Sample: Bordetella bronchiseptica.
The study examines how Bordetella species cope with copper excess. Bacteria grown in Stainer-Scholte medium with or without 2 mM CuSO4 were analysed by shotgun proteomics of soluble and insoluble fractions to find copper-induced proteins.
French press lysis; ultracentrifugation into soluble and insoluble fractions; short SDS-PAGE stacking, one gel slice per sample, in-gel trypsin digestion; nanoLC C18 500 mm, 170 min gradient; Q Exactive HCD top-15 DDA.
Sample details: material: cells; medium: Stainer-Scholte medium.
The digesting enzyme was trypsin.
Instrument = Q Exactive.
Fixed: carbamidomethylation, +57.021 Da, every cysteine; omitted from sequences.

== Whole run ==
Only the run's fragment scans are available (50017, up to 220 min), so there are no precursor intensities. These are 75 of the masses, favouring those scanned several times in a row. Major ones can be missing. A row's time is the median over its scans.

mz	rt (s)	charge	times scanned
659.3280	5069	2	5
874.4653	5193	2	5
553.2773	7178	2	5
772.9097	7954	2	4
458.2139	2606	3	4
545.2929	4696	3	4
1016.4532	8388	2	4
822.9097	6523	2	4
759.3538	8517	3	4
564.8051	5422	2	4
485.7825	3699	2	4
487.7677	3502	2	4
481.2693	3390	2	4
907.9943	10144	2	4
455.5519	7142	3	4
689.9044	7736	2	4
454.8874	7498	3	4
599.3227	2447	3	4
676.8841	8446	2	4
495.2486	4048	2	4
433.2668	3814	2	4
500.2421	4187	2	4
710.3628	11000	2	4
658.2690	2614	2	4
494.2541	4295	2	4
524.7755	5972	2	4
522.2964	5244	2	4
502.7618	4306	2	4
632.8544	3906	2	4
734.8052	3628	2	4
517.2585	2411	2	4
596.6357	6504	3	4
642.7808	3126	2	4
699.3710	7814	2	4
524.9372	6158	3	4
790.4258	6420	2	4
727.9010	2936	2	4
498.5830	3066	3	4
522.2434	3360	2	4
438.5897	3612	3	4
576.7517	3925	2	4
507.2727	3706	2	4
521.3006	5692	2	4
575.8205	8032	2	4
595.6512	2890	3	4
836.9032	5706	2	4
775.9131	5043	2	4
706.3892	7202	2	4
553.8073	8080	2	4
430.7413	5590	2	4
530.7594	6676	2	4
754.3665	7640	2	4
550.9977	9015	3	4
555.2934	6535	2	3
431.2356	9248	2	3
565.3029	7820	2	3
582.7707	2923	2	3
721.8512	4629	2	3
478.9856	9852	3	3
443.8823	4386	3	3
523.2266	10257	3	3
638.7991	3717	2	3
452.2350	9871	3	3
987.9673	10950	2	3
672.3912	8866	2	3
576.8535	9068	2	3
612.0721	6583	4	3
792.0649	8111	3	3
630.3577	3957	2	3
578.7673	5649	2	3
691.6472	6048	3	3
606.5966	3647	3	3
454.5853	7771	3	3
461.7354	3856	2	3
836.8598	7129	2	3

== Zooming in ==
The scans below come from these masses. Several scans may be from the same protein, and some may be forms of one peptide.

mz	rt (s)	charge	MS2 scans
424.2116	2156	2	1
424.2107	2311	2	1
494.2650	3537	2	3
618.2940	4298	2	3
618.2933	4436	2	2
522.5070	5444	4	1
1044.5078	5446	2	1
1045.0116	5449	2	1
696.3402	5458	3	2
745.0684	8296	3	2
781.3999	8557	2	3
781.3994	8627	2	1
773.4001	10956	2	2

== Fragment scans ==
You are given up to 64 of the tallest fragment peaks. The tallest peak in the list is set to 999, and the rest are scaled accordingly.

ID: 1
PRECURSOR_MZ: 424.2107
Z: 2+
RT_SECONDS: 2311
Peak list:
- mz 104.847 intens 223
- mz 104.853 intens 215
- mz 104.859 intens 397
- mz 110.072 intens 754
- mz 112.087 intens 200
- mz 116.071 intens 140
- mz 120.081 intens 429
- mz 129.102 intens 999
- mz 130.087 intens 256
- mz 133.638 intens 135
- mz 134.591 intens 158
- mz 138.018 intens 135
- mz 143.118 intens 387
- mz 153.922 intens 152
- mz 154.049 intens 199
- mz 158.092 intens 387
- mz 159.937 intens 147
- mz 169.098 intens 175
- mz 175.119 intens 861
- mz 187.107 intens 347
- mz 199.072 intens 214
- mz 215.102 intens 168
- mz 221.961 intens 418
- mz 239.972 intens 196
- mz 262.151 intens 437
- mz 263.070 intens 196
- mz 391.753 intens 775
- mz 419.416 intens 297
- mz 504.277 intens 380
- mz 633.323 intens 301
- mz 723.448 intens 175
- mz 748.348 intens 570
Leading candidate: VDELESR
Est. probability: 99%
Peak identities: {"immonium R-NH3": 112.087, "y(1)-NH3": 158.092, "y(1)": 175.119, "a(2)": 187.107, "b(2)": 215.102, "y(2)": 262.151, "y(4)": 504.277, "y(5)": 633.323, "y(6)": 748.348}

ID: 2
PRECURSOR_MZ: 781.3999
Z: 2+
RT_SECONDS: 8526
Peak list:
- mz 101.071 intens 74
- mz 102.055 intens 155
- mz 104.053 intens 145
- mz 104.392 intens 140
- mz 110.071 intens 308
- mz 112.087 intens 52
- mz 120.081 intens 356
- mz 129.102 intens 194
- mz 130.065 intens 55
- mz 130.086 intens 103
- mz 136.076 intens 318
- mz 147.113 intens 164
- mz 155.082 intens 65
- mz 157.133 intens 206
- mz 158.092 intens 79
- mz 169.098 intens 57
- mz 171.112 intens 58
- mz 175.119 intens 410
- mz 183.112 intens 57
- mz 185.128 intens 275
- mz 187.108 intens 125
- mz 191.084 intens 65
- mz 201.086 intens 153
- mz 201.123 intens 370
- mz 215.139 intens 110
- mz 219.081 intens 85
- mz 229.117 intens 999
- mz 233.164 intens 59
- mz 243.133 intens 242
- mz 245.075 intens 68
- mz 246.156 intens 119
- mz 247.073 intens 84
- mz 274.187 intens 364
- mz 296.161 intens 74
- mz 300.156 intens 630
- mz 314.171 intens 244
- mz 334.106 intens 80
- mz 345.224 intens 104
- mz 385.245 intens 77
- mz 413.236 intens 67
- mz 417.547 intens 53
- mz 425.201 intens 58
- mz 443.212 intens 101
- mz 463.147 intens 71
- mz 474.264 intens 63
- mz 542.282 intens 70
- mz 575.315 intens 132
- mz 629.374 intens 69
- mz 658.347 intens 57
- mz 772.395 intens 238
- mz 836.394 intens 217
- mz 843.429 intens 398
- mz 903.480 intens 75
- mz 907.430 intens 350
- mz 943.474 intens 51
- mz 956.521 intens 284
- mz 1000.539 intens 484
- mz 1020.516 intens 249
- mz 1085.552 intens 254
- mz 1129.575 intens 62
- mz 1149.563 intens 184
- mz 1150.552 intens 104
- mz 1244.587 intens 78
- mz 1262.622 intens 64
Leading candidate: VEALELANM(ox)TEVAR
Est. probability: 99%
Peak identities: {"immonium E": 102.055, "immonium M": 104.053, "immonium R-NH3": 112.087, "internal AL-CO": 157.133, "y(1)-NH3": 158.092, "internal VA": 171.112, "y(1)": 175.119, "internal AL": 185.128, "internal EA": 201.086, "a(2)": 201.123, "internal LE-CO": 215.139, "b(2)": 229.117, "internal LE": 243.133, "y(2)": 246.156, "internal EAL-H2O": 296.161, "b(3)": 300.156, "internal EAL": 314.171, "y(3)": 345.224, "a(4)": 385.245, "b(4)": 413.236, "internal EALE": 443.212, "y(4)": 474.264, "b(5)": 542.282, "y(5)": 575.315, "y(6)-CH4SO": 658.347, "parent-H2O²⁺": 772.395, "y(7)": 836.394, "y(8)-CH4SO": 843.429, "y(8)": 907.430, "y(9)-CH4SO": 956.521, "y(9)": 1020.516, "y(10)-CH4SO": 1085.552, "y(10)": 1149.563}

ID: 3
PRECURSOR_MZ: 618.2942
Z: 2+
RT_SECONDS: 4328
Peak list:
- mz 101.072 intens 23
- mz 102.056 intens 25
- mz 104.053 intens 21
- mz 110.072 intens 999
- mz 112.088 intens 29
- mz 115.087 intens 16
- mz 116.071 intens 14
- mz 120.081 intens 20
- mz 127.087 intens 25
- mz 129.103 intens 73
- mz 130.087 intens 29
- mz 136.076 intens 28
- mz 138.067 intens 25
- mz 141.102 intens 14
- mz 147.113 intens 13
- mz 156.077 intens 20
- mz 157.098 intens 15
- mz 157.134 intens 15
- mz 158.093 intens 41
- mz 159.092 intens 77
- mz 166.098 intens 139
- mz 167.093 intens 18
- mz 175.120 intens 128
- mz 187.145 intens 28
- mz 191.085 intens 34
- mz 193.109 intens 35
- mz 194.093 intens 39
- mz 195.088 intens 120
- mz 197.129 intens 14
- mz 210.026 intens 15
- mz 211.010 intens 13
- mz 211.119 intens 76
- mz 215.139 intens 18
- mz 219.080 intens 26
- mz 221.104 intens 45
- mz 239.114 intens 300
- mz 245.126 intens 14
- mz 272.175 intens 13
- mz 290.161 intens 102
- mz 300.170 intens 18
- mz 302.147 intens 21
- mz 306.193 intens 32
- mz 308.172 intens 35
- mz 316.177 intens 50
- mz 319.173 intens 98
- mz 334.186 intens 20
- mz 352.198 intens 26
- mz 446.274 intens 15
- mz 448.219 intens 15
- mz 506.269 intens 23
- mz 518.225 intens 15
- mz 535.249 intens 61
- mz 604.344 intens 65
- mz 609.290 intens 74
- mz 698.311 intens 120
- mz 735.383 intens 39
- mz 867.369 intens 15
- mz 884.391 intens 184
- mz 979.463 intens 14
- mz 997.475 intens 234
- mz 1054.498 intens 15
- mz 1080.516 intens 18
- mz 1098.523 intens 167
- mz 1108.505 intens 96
Leading candidate: HTLWYSEGSR
Est. probability: 99%
Peak identities: {"immonium E": 102.056, "immonium H": 110.072, "immonium R-NH3": 112.088, "immonium Y": 136.076, "y(1)-NH3": 158.093, "immonium W": 159.092, "y(1)": 175.120, "internal TL-CO": 187.145, "internal TL-H2O": 197.129, "a(2)": 211.119, "internal TL": 215.139, "b(2)-H2O": 221.104, "b(2)": 239.114, "y(2)-NH3": 245.126, "internal LW-CO": 272.175, "internal LW": 300.170, "y(3)-NH3": 302.147, "y(3)": 319.173, "b(3)-H2O": 334.186, "b(3)": 352.198, "y(4)": 448.219, "y(5)-NH3": 518.225, "y(5)": 535.249, "parent-H2O²⁺": 609.290, "y(6)": 698.311, "y(7)-NH3": 867.369, "y(7)": 884.391, "y(8)-H2O": 979.463, "y(8)": 997.475, "y(9)-H2O": 1080.516, "y(9)": 1098.523}

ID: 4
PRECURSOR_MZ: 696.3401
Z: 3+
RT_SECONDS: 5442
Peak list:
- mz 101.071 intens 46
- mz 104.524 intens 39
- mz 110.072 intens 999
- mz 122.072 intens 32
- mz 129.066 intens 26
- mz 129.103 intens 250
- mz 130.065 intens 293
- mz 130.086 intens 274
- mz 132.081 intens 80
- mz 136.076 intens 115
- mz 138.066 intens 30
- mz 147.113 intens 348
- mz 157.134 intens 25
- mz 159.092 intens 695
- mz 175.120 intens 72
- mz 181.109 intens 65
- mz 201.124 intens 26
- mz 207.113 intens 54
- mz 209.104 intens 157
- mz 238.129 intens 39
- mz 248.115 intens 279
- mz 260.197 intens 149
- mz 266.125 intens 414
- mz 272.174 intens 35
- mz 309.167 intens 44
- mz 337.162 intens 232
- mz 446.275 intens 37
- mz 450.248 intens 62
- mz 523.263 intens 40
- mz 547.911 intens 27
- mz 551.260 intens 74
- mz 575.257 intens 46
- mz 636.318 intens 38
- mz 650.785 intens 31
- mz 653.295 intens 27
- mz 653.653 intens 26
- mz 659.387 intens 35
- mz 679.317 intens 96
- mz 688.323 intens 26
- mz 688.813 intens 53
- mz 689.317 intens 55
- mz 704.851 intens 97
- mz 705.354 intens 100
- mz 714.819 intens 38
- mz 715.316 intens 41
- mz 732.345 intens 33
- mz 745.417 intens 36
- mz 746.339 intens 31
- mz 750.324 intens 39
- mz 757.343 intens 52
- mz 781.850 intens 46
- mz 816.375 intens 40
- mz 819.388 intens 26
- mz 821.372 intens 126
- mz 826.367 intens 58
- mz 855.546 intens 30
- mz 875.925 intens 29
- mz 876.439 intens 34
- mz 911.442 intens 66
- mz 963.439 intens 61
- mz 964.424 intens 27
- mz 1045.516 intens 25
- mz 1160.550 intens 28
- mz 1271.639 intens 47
Leading candidate: GAHALNDHPERDDVNWLK
Est. probability: 99%
Peak identities: {"a(2)": 101.071, "immonium H": 110.072, "b(2)": 129.066, "y(1)-H2O": 129.103, "y(1)-NH3": 130.086, "y(1)": 147.113, "immonium W": 159.092, "internal AH-CO": 181.109, "internal AH": 209.104, "a(3)": 238.129, "b(3)-H2O": 248.115, "y(2)": 260.197, "b(3)": 266.125, "a(4)": 309.167, "b(4)": 337.162, "y(3)": 446.275, "b(5)": 450.248, "y(10)²⁺": 636.318, "y(16)³⁺": 653.653, "y(5)": 659.387, "b(7)": 679.317, "y(11)²⁺": 704.851, "y(11)²⁺ 13C": 705.354, "b(13)²⁺": 714.819, "b(13)²⁺ 13C": 715.316, "b(8)": 816.375, "y(13)²⁺": 819.388, "b(15)²⁺": 821.372, "y(14)²⁺": 875.925, "y(15)²⁺": 911.442, "y(10)": 1271.639}

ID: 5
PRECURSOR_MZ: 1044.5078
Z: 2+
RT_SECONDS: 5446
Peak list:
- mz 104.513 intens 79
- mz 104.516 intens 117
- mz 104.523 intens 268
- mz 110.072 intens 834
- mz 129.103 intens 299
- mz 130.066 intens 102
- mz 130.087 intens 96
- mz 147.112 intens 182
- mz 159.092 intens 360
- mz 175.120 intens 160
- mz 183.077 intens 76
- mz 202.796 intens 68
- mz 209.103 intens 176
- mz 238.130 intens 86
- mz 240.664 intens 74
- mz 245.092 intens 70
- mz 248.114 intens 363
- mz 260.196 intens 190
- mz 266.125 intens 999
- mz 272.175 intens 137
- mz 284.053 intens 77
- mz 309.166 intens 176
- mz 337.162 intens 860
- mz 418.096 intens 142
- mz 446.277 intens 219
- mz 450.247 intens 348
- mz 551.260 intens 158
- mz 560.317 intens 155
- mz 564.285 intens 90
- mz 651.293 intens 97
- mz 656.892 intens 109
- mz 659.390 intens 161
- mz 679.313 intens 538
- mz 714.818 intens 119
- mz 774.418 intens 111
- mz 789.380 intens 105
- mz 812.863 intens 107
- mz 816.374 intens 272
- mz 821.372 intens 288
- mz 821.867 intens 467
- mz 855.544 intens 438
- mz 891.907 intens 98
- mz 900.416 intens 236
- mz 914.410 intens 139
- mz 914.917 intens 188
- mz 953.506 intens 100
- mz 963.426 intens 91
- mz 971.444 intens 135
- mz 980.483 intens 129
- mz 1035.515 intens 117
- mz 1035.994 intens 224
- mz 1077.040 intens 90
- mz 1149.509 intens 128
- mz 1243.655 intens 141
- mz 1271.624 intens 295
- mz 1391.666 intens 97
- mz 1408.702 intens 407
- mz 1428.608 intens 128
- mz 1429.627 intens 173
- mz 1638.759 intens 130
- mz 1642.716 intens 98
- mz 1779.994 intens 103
Leading candidate: GAHALNDHPERDDVNWLK at M+1
Est. probability: 90%
Peak identities: {"immonium H": 110.072, "y(1)-H2O": 129.103, "y(1)-NH3": 130.087, "y(1)": 147.112, "immonium W": 159.092, "internal AH": 209.103, "a(3)": 238.130, "b(3)-H2O": 248.114, "y(2)": 260.196, "b(3)": 266.125, "a(4)": 309.166, "b(4)": 337.162, "y(3)": 446.277, "b(5)": 450.247, "y(4)": 560.317, "b(6)": 564.285, "y(5)": 659.390, "b(7)": 679.313, "b(13)²⁺": 714.818, "y(6)": 774.418, "b(15)-NH3²⁺": 812.863, "b(8)": 816.374, "b(15)²⁺": 821.372, "b(15)²⁺ 13C": 821.867, "b(16)²⁺": 914.410, "b(16)²⁺ 13C": 914.917, "y(10)": 1271.624, "y(11)-NH3": 1391.666, "y(11)": 1408.702, "b(13)": 1428.608}

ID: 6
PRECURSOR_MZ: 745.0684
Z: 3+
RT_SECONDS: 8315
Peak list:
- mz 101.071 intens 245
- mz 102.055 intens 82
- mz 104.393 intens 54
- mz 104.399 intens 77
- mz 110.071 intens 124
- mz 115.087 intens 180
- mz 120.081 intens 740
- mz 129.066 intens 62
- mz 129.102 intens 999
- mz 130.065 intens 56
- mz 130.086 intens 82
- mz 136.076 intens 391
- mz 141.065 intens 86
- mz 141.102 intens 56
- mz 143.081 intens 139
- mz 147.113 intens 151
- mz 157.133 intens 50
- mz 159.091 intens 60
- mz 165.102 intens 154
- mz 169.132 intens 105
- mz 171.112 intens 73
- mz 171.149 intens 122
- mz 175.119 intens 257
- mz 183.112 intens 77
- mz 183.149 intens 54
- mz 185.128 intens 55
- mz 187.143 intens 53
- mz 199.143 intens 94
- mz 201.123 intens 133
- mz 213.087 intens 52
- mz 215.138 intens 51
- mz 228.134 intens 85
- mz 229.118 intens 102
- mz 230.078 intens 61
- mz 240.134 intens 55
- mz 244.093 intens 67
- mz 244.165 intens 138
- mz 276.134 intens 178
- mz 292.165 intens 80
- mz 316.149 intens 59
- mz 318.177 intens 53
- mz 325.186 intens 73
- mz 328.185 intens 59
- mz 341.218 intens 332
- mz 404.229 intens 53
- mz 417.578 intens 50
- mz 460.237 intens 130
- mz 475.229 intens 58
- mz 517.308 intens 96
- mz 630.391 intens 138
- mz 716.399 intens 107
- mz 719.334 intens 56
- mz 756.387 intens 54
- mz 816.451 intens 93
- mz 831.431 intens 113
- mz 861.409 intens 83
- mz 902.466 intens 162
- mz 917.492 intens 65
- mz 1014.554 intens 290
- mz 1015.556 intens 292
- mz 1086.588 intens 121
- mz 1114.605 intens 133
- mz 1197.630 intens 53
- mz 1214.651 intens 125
Leading candidate: LDYKPVQM(ox)KPLTVESFPPK
Est. probability: 85%
Peak identities: {"immonium Q": 101.071, "immonium E": 102.055, "immonium F": 120.081, "y(1)-H2O": 129.102, "y(1)-NH3": 130.086, "immonium Y": 136.076, "y(1)": 147.113, "y(3)²⁺": 171.112, "a(2)": 201.123, "b(2)": 229.118, "y(2)": 244.165, "internal VES": 316.149, "internal PVQ": 325.186, "y(3)": 341.218, "b(6)": 716.399, "y(10)": 1114.605}
Looks chimeric with: AAFDKADAANDQPTADLLTQR, 3+, precursor 744.70. Ions: b(2) 143.081, y(1) 175.119, y(4) 517.308, y(5) 630.391, b(7) 719.334, y(7) 816.451, b(9) 861.409, y(9) 1014.554

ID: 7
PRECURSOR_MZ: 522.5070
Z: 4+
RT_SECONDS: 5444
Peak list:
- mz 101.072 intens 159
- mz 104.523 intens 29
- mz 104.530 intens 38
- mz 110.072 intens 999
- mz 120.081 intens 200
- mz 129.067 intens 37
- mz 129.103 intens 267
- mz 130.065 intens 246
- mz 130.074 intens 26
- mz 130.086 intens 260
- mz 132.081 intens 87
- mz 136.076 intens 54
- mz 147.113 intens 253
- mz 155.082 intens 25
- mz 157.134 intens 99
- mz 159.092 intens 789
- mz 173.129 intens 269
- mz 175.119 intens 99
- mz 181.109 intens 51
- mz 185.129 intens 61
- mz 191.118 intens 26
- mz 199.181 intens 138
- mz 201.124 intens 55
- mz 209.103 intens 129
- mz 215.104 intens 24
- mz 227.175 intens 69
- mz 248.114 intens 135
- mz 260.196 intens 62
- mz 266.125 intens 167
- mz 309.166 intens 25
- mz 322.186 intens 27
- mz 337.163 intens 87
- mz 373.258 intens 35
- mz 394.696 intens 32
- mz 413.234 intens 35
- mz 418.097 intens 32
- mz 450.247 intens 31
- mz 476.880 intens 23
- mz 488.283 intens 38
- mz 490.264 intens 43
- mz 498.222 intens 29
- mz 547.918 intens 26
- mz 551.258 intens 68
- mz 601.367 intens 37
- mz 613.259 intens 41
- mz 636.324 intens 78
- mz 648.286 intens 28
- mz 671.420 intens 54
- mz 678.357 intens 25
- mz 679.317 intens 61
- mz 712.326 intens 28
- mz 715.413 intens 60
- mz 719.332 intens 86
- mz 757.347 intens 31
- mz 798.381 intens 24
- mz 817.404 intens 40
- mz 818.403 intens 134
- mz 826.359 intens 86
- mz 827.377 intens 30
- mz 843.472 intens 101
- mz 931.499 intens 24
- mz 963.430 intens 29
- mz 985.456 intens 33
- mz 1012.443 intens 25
The same neutral mass as scan 4, at another charge and at about the same time. Shared peaks include scan 4's b(2), b(3), b(4), b(5), b(7), y(1), y(2) and y(10)²⁺.
Leading candidate: GAHALNDHPERDDVNWLK
Est. probability: 99%
Peak identities: {"a(2)": 101.072, "immonium H": 110.072, "b(2)": 129.067, "y(1)-H2O": 129.103, "y(1)-NH3": 130.086, "y(1)": 147.113, "internal AL-CO": 157.134, "immonium W": 159.092, "internal AH-CO": 181.109, "internal AL": 185.129, "internal AH": 209.103, "internal DV": 215.104, "b(3)-H2O": 248.114, "y(2)": 260.196, "b(3)": 266.125, "a(4)": 309.166, "internal HAL": 322.186, "b(4)": 337.163, "b(5)": 450.247, "b(13)³⁺": 476.880, "b(15)³⁺": 547.918, "internal PERDD": 613.259, "y(10)²⁺": 636.324, "b(7)": 679.317, "internal PERDDV": 712.326}

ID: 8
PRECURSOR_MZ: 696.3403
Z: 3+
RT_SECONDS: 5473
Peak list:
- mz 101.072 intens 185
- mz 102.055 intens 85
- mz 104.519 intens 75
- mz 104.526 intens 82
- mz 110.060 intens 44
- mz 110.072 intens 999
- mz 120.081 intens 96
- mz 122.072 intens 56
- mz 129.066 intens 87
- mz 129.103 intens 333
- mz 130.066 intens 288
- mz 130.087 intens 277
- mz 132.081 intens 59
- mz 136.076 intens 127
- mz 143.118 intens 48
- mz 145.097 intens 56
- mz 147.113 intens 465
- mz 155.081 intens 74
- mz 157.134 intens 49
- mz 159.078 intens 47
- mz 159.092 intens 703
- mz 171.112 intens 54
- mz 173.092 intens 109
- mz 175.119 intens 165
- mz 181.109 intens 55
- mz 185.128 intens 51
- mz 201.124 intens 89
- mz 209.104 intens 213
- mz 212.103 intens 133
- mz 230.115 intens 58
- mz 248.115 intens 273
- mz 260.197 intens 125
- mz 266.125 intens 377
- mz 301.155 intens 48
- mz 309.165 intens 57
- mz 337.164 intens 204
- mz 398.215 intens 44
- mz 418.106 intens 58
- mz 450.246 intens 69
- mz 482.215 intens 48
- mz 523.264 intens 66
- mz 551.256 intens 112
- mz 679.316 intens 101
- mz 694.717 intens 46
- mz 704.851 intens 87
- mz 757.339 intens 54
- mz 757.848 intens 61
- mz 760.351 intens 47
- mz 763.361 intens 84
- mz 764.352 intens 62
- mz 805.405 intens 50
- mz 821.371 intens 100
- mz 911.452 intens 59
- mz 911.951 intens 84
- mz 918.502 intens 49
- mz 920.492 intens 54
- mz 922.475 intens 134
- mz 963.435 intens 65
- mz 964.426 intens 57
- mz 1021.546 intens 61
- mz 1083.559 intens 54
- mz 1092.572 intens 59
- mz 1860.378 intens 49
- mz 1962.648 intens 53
The same neutral mass as scan 7, in a different charge state and at about the same time. Recurring here: scan 7's b(2), b(3), b(4), b(5), b(7), y(1) and y(2).
Leading candidate: GAHALNDHPERDDVNWLK
Est. probability: 99%
Peak identities: {"a(2)": 101.072, "immonium E": 102.055, "immonium H": 110.072, "b(2)": 129.066, "y(1)-H2O": 129.103, "y(1)-NH3": 130.087, "y(1)": 147.113, "internal AL-CO": 157.134, "immonium W": 159.092, "internal AH-CO": 181.109, "internal AL": 185.128, "internal AH": 209.104, "b(3)-H2O": 248.115, "y(2)": 260.197, "b(3)": 266.125, "b(4)": 337.164, "b(5)": 450.246, "b(7)": 679.316, "y(11)²⁺": 704.851, "b(14)²⁺": 764.352, "b(15)²⁺": 821.371, "y(15)²⁺": 911.452, "y(15)²⁺ 13C": 911.951}

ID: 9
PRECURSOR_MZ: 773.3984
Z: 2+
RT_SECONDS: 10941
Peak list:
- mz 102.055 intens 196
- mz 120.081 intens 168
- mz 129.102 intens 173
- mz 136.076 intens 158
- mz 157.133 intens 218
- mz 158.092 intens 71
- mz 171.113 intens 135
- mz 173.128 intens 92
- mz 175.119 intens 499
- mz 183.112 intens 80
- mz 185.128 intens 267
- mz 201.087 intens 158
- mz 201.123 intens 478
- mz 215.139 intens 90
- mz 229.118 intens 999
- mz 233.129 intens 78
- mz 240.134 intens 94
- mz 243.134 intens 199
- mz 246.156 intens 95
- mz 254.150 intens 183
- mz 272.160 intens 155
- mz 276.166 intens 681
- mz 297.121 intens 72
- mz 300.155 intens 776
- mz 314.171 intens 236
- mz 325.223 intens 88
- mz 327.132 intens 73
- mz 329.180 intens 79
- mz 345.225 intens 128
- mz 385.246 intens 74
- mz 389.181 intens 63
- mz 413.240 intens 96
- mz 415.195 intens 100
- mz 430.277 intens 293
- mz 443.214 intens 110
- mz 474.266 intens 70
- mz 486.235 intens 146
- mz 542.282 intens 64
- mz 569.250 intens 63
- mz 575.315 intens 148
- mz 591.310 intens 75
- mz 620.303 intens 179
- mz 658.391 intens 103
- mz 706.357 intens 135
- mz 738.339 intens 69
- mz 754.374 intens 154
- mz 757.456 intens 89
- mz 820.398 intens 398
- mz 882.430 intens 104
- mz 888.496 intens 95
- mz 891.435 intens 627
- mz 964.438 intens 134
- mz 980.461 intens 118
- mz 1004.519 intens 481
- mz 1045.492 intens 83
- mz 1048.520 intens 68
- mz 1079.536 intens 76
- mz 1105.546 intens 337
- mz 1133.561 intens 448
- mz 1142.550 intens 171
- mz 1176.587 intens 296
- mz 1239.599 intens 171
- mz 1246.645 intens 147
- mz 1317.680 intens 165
Compared with scan 2, the neutral mass is about 16.00 Da lighter. Recurring here: scan 2's b(3), b(4), b(5), y(1), y(2), y(3), y(4) and y(5). Moved by the same mass: that scan's y(7) to 820.398, y(8) to 891.435, y(9) to 1004.519, y(10) to 1133.561.
Leading candidate: VEALELANMTEVAR
Est. probability: 99%
Peak identities: {"immonium E": 102.055, "internal AL-CO": 157.133, "y(1)-NH3": 158.092, "internal VA": 171.113, "y(1)": 175.119, "internal AL": 185.128, "internal EA": 201.087, "a(2)": 201.123, "internal LE-CO": 215.139, "b(2)": 229.118, "internal LE": 243.134, "y(2)": 246.156, "a(3)": 272.160, "b(3)": 300.155, "internal EAL": 314.171, "y(3)": 345.225, "a(4)": 385.246, "b(4)": 413.240, "internal EALE": 443.214, "y(4)": 474.266, "b(5)": 542.282, "y(5)": 575.315, "y(6)": 706.357, "y(7)": 820.398, "y(8)": 891.435, "y(9)": 1004.519, "y(10)": 1133.561, "y(11)": 1246.645, "y(12)": 1317.680}
Looks chimeric with: DKPAPDNLEVPPYQYLSDTR, 3+, precursor 773.38. Ions: y(2) 276.166, y(5) 591.310, b(7) 738.339, y(6) 754.374, y(7) 882.430, b(9) 980.461, y(8) 1045.492, b(10) 1079.536, y(9) 1142.550, b(11) 1176.587, y(10) 1239.599

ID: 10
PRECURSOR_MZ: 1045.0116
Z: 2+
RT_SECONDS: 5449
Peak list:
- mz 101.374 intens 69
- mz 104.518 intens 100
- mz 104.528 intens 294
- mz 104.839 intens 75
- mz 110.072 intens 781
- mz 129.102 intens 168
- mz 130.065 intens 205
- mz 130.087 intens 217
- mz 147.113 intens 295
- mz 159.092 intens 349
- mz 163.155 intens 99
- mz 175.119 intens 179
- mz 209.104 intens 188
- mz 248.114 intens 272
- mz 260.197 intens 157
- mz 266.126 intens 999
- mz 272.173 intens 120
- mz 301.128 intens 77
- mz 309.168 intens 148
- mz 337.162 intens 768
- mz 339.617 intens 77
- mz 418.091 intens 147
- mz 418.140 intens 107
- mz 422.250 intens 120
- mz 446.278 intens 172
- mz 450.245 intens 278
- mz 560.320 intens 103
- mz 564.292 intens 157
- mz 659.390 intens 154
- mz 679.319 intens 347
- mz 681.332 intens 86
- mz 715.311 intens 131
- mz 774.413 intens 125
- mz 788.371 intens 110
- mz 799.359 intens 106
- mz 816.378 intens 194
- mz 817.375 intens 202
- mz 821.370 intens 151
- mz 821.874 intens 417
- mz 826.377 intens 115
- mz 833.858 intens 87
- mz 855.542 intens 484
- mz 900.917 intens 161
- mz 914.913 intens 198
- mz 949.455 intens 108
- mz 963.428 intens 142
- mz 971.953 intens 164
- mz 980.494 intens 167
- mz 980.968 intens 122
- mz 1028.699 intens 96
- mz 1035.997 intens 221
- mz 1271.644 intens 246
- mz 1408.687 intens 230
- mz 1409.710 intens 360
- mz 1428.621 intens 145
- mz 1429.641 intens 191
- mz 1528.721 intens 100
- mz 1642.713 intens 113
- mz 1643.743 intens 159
Leading candidate: GAHALNDHPERDDVNWLK at M+2
Est. probability: 99%
Peak identities: {"immonium H": 110.072, "y(1)-H2O": 129.102, "y(1)-NH3": 130.087, "y(1)": 147.113, "immonium W": 159.092, "internal AH": 209.104, "b(3)-H2O": 248.114, "y(2)": 260.197, "b(3)": 266.126, "internal NW": 301.128, "a(4)": 309.168, "b(4)": 337.162, "a(5)": 422.250, "y(3)": 446.278, "b(5)": 450.245, "y(4)": 560.320, "b(6)": 564.292, "y(5)": 659.390, "b(7)": 679.319, "y(6)": 774.413, "b(8)-NH3": 799.359, "b(8)": 816.378, "b(8) 13C": 817.375, "b(15)²⁺": 821.370, "b(15)²⁺ 13C": 821.874, "y(10)": 1271.644, "y(11)": 1408.687, "b(13)": 1428.621}

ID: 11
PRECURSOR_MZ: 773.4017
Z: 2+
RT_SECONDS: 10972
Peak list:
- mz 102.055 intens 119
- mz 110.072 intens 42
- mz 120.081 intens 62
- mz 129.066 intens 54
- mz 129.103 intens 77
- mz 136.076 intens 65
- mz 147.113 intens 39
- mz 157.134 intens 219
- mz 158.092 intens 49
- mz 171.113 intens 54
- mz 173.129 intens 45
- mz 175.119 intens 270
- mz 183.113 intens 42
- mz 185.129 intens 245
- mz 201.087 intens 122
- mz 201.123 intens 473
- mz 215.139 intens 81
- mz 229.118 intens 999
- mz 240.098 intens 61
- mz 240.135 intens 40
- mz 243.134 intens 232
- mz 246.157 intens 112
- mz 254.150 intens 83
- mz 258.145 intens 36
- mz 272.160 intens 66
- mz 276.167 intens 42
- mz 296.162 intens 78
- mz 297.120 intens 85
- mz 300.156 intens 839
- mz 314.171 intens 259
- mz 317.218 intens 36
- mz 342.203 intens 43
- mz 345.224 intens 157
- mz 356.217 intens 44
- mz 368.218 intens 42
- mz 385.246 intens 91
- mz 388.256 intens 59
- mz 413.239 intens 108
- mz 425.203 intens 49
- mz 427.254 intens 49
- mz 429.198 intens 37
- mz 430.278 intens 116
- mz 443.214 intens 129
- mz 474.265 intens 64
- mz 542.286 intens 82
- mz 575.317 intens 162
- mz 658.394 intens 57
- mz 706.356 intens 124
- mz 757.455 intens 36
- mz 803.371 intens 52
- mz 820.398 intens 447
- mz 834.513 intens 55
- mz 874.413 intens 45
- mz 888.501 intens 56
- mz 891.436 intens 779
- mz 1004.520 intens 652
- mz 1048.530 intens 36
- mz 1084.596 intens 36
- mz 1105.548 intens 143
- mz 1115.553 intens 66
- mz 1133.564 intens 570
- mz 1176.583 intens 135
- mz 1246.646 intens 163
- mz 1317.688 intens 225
Same precursor as scan 9. Shared peaks include scan 9's y(5), y(6), y(7), y(8), y(9), y(10), y(11) and y(12).
Leading candidate: VEALELANMTEVAR
Est. probability: 99%
Peak identities: {"immonium E": 102.055, "internal AL-CO": 157.134, "y(1)-NH3": 158.092, "internal VA": 171.113, "y(1)": 175.119, "internal AL": 185.129, "internal EA": 201.087, "a(2)": 201.123, "internal LE-CO": 215.139, "b(2)": 229.118, "internal LE": 243.134, "y(2)": 246.157, "a(3)": 272.160, "internal EAL-H2O": 296.162, "b(3)": 300.156, "internal EAL": 314.171, "y(3)": 345.224, "internal LEL": 356.217, "a(4)": 385.246, "b(4)": 413.239, "internal ALEL": 427.254, "internal EALE": 443.214, "y(4)": 474.265, "b(5)": 542.286, "y(5)": 575.317, "y(6)": 706.356, "y(7)-NH3": 803.371, "y(7)": 820.398, "y(8)-NH3": 874.413, "y(8)": 891.436, "y(9)": 1004.520, "y(10)-H2O": 1115.553, "y(10)": 1133.564, "y(11)": 1246.646, "y(12)": 1317.688}

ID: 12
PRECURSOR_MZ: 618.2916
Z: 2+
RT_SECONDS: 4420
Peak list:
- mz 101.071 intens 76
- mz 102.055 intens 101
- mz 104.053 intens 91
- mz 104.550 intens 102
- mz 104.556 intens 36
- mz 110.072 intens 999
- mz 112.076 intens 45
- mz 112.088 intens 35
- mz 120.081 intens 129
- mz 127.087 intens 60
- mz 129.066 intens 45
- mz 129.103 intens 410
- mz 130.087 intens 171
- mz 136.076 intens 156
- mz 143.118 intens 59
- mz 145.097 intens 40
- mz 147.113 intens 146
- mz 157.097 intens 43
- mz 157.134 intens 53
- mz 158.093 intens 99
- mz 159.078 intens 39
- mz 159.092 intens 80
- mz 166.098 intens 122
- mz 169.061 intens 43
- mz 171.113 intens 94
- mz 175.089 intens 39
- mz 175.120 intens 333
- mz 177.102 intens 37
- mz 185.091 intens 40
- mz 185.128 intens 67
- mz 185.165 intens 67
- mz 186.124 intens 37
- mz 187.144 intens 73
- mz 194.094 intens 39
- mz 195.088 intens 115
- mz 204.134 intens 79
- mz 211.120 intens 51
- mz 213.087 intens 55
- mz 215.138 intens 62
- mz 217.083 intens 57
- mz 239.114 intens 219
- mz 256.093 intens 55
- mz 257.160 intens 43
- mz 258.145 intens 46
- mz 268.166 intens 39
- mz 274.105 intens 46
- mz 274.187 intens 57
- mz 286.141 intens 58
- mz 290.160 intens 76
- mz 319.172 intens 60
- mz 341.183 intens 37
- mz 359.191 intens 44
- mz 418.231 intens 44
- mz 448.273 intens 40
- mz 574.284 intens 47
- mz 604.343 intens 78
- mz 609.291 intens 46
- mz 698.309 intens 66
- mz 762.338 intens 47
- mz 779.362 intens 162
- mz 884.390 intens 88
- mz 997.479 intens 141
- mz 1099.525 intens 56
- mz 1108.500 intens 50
Same precursor as scan 3, but 2 min later. Shared peaks include that scan's b(2), y(1), y(3), y(6), y(7) and y(8).
Leading candidate: HTLWYSEGSR
Est. probability: 99%
Peak identities: {"immonium E": 102.055, "immonium H": 110.072, "immonium R-NH3": 112.088, "immonium Y": 136.076, "y(1)-NH3": 158.093, "immonium W": 159.092, "y(1)": 175.120, "a(2)": 211.120, "b(2)": 239.114, "internal SEG-H2O": 256.093, "internal SEG": 274.105, "y(3)": 319.172, "parent-H2O²⁺": 609.291, "y(6)": 698.309, "y(7)": 884.390, "y(8)": 997.479}

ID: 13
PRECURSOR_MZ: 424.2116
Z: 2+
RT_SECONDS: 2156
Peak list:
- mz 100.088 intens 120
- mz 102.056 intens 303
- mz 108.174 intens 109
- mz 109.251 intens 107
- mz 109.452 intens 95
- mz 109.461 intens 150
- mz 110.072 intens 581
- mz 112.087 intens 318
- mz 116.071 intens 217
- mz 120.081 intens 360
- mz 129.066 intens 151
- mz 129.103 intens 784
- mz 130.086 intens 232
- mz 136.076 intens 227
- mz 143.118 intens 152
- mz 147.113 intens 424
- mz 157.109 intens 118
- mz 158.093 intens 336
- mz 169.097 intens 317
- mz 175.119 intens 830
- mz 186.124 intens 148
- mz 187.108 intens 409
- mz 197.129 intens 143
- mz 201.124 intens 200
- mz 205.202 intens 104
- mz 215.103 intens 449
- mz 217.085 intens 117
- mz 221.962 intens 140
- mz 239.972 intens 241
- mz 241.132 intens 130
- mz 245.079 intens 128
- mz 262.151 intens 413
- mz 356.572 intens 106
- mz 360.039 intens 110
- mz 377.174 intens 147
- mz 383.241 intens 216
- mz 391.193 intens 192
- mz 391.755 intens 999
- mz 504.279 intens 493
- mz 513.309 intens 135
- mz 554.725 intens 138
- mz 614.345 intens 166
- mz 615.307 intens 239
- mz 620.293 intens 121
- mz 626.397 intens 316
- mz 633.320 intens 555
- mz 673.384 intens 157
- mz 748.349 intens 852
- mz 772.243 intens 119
Same precursor as scan 1, but 3 min earlier. Recurring here: that scan's b(2), y(1), y(2), y(4), y(5) and y(6).
Leading candidate: VDELESR
Est. probability: 99%
Peak identities: {"immonium E": 102.056, "immonium R-NH3": 112.087, "y(1)-H2O": 157.109, "y(1)-NH3": 158.093, "y(1)": 175.119, "a(2)": 187.108, "b(2)": 215.103, "y(2)": 262.151, "y(3)": 391.193, "y(4)": 504.279, "y(5)-H2O": 615.307, "y(5)": 633.320, "y(6)": 748.349}

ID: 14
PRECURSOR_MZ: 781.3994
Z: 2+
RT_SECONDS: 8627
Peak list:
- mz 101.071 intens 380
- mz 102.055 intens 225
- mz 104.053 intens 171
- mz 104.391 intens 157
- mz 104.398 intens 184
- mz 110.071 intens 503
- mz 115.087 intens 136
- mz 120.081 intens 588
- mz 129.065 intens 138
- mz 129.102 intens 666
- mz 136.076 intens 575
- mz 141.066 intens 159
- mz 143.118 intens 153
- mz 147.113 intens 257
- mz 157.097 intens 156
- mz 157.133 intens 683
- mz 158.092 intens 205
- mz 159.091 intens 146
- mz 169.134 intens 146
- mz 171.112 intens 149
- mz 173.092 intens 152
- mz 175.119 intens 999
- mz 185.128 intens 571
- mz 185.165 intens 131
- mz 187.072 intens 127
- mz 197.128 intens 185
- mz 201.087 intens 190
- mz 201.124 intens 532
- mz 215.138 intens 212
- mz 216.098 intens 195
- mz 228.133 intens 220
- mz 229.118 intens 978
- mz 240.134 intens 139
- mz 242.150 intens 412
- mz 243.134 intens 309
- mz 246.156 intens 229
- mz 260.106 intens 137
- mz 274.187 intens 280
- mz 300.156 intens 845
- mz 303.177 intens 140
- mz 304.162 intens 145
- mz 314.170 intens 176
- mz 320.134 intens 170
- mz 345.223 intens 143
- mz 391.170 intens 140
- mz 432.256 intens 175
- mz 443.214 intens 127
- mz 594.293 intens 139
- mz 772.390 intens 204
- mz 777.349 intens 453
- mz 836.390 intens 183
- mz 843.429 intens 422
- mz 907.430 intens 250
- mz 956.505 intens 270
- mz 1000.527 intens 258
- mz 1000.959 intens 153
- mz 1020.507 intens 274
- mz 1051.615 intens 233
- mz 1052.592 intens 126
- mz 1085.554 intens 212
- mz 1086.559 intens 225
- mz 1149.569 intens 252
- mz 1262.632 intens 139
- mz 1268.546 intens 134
The same precursor as scan 2, but 2 min later. Recurring here: scan 2's b(2), b(3), y(1), y(2), y(3), y(7), y(8) and y(9).
Leading candidate: VEALELANM(ox)TEVAR
Est. probability: 99%
Peak identities: {"immonium E": 102.055, "immonium M": 104.053, "y(1)-NH3": 158.092, "y(1)": 175.119, "a(2)": 201.124, "b(2)": 229.118, "y(2)": 246.156, "b(3)": 300.156, "internal EAL": 314.170, "y(3)": 345.223, "internal EALE": 443.214, "parent-H2O²⁺": 772.390, "y(7)": 836.390, "y(8)-CH4SO": 843.429, "y(8)": 907.430, "y(9)": 1020.507, "y(10)-CH4SO": 1085.554, "y(10)-CH4SO 13C": 1086.559, "y(11)": 1262.632}

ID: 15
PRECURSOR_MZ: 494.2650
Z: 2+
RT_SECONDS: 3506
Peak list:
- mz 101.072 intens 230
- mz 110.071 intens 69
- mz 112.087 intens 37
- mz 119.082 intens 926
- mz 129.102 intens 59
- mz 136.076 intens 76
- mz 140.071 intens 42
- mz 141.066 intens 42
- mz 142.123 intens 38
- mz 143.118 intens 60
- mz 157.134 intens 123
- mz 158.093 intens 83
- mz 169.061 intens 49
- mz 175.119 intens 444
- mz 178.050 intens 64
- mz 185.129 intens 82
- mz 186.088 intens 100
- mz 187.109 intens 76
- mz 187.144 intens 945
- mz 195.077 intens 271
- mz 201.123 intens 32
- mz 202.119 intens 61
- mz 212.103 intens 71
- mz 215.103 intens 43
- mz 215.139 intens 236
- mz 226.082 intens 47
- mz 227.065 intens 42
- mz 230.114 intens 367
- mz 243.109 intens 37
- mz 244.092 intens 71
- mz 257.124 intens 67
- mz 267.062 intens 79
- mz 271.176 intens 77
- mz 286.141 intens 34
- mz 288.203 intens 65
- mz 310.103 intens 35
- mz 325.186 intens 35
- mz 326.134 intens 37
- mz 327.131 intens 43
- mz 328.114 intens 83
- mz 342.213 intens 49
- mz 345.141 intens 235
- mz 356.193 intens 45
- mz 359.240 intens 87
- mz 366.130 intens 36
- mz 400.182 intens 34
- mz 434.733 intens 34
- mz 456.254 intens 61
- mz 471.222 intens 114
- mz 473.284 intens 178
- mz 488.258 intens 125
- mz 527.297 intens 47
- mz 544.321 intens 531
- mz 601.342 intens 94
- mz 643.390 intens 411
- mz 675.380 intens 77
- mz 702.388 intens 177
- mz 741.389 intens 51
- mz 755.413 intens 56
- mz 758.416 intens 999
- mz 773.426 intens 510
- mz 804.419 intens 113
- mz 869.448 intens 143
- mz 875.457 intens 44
Leading candidate: TQDVANAIR
Est. probability: 99%
Peak identities: {"immonium Q": 101.072, "immonium R-NH3": 112.087, "internal AI-CO": 157.134, "y(1)-NH3": 158.093, "y(1)": 175.119, "internal AI": 185.129, "internal AN": 186.088, "internal DV-CO": 187.109, "a(2)": 202.119, "b(2)-H2O": 212.103, "internal DV": 215.103, "b(2)": 230.114, "internal QD": 244.092, "internal ANA": 257.124, "y(2)-NH3": 271.176, "internal DVA": 286.141, "y(2)": 288.203, "b(3)-H2O": 327.131, "b(3)-NH3": 328.114, "y(3)-NH3": 342.213, "b(3)": 345.141, "internal VANA": 356.193, "y(3)": 359.240, "internal DVAN": 400.182, "y(8)-H2O²⁺": 434.733, "y(4)-NH3": 456.254, "y(4)": 473.284, "y(5)-NH3": 527.297, "y(5)": 544.321, "y(6)": 643.390, "y(7)-NH3": 741.389, "y(7)": 758.416, "y(8)-NH3": 869.448}

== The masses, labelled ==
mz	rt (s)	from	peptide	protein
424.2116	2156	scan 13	VDELESR	sdhA
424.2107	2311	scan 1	VDELESR	sdhA
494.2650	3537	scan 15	TQDVANAIR	sdhA
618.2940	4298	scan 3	HTLWYSEGSR	sdhA
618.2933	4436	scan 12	HTLWYSEGSR	sdhA
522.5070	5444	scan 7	GAHALNDHPERDDVNWLK	sdhA
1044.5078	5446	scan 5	GAHALNDHPERDDVNWLK at M+1	sdhA
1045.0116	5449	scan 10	GAHALNDHPERDDVNWLK at M+2	sdhA
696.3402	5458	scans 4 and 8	GAHALNDHPERDDVNWLK	sdhA
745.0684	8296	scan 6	LDYKPVQM(ox)KPLTVESFPPK	sdhA
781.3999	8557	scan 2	VEALELANM(ox)TEVAR	sdhA
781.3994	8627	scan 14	VEALELANM(ox)TEVAR	sdhA
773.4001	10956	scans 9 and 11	VEALELANMTEVAR	sdhA

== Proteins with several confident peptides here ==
- Scans 1, 2, 3, 4, 5, 6, 7, 8, 9, 10, 11, 12, 13, 14 and 15: 6 peptides of Succinate dehydrogenase flavoprotein subunit (sdhA, A0A0H3M136). These scans cover residues 448-454, 460-468, 515-528 and 542-588 of its 592 residues.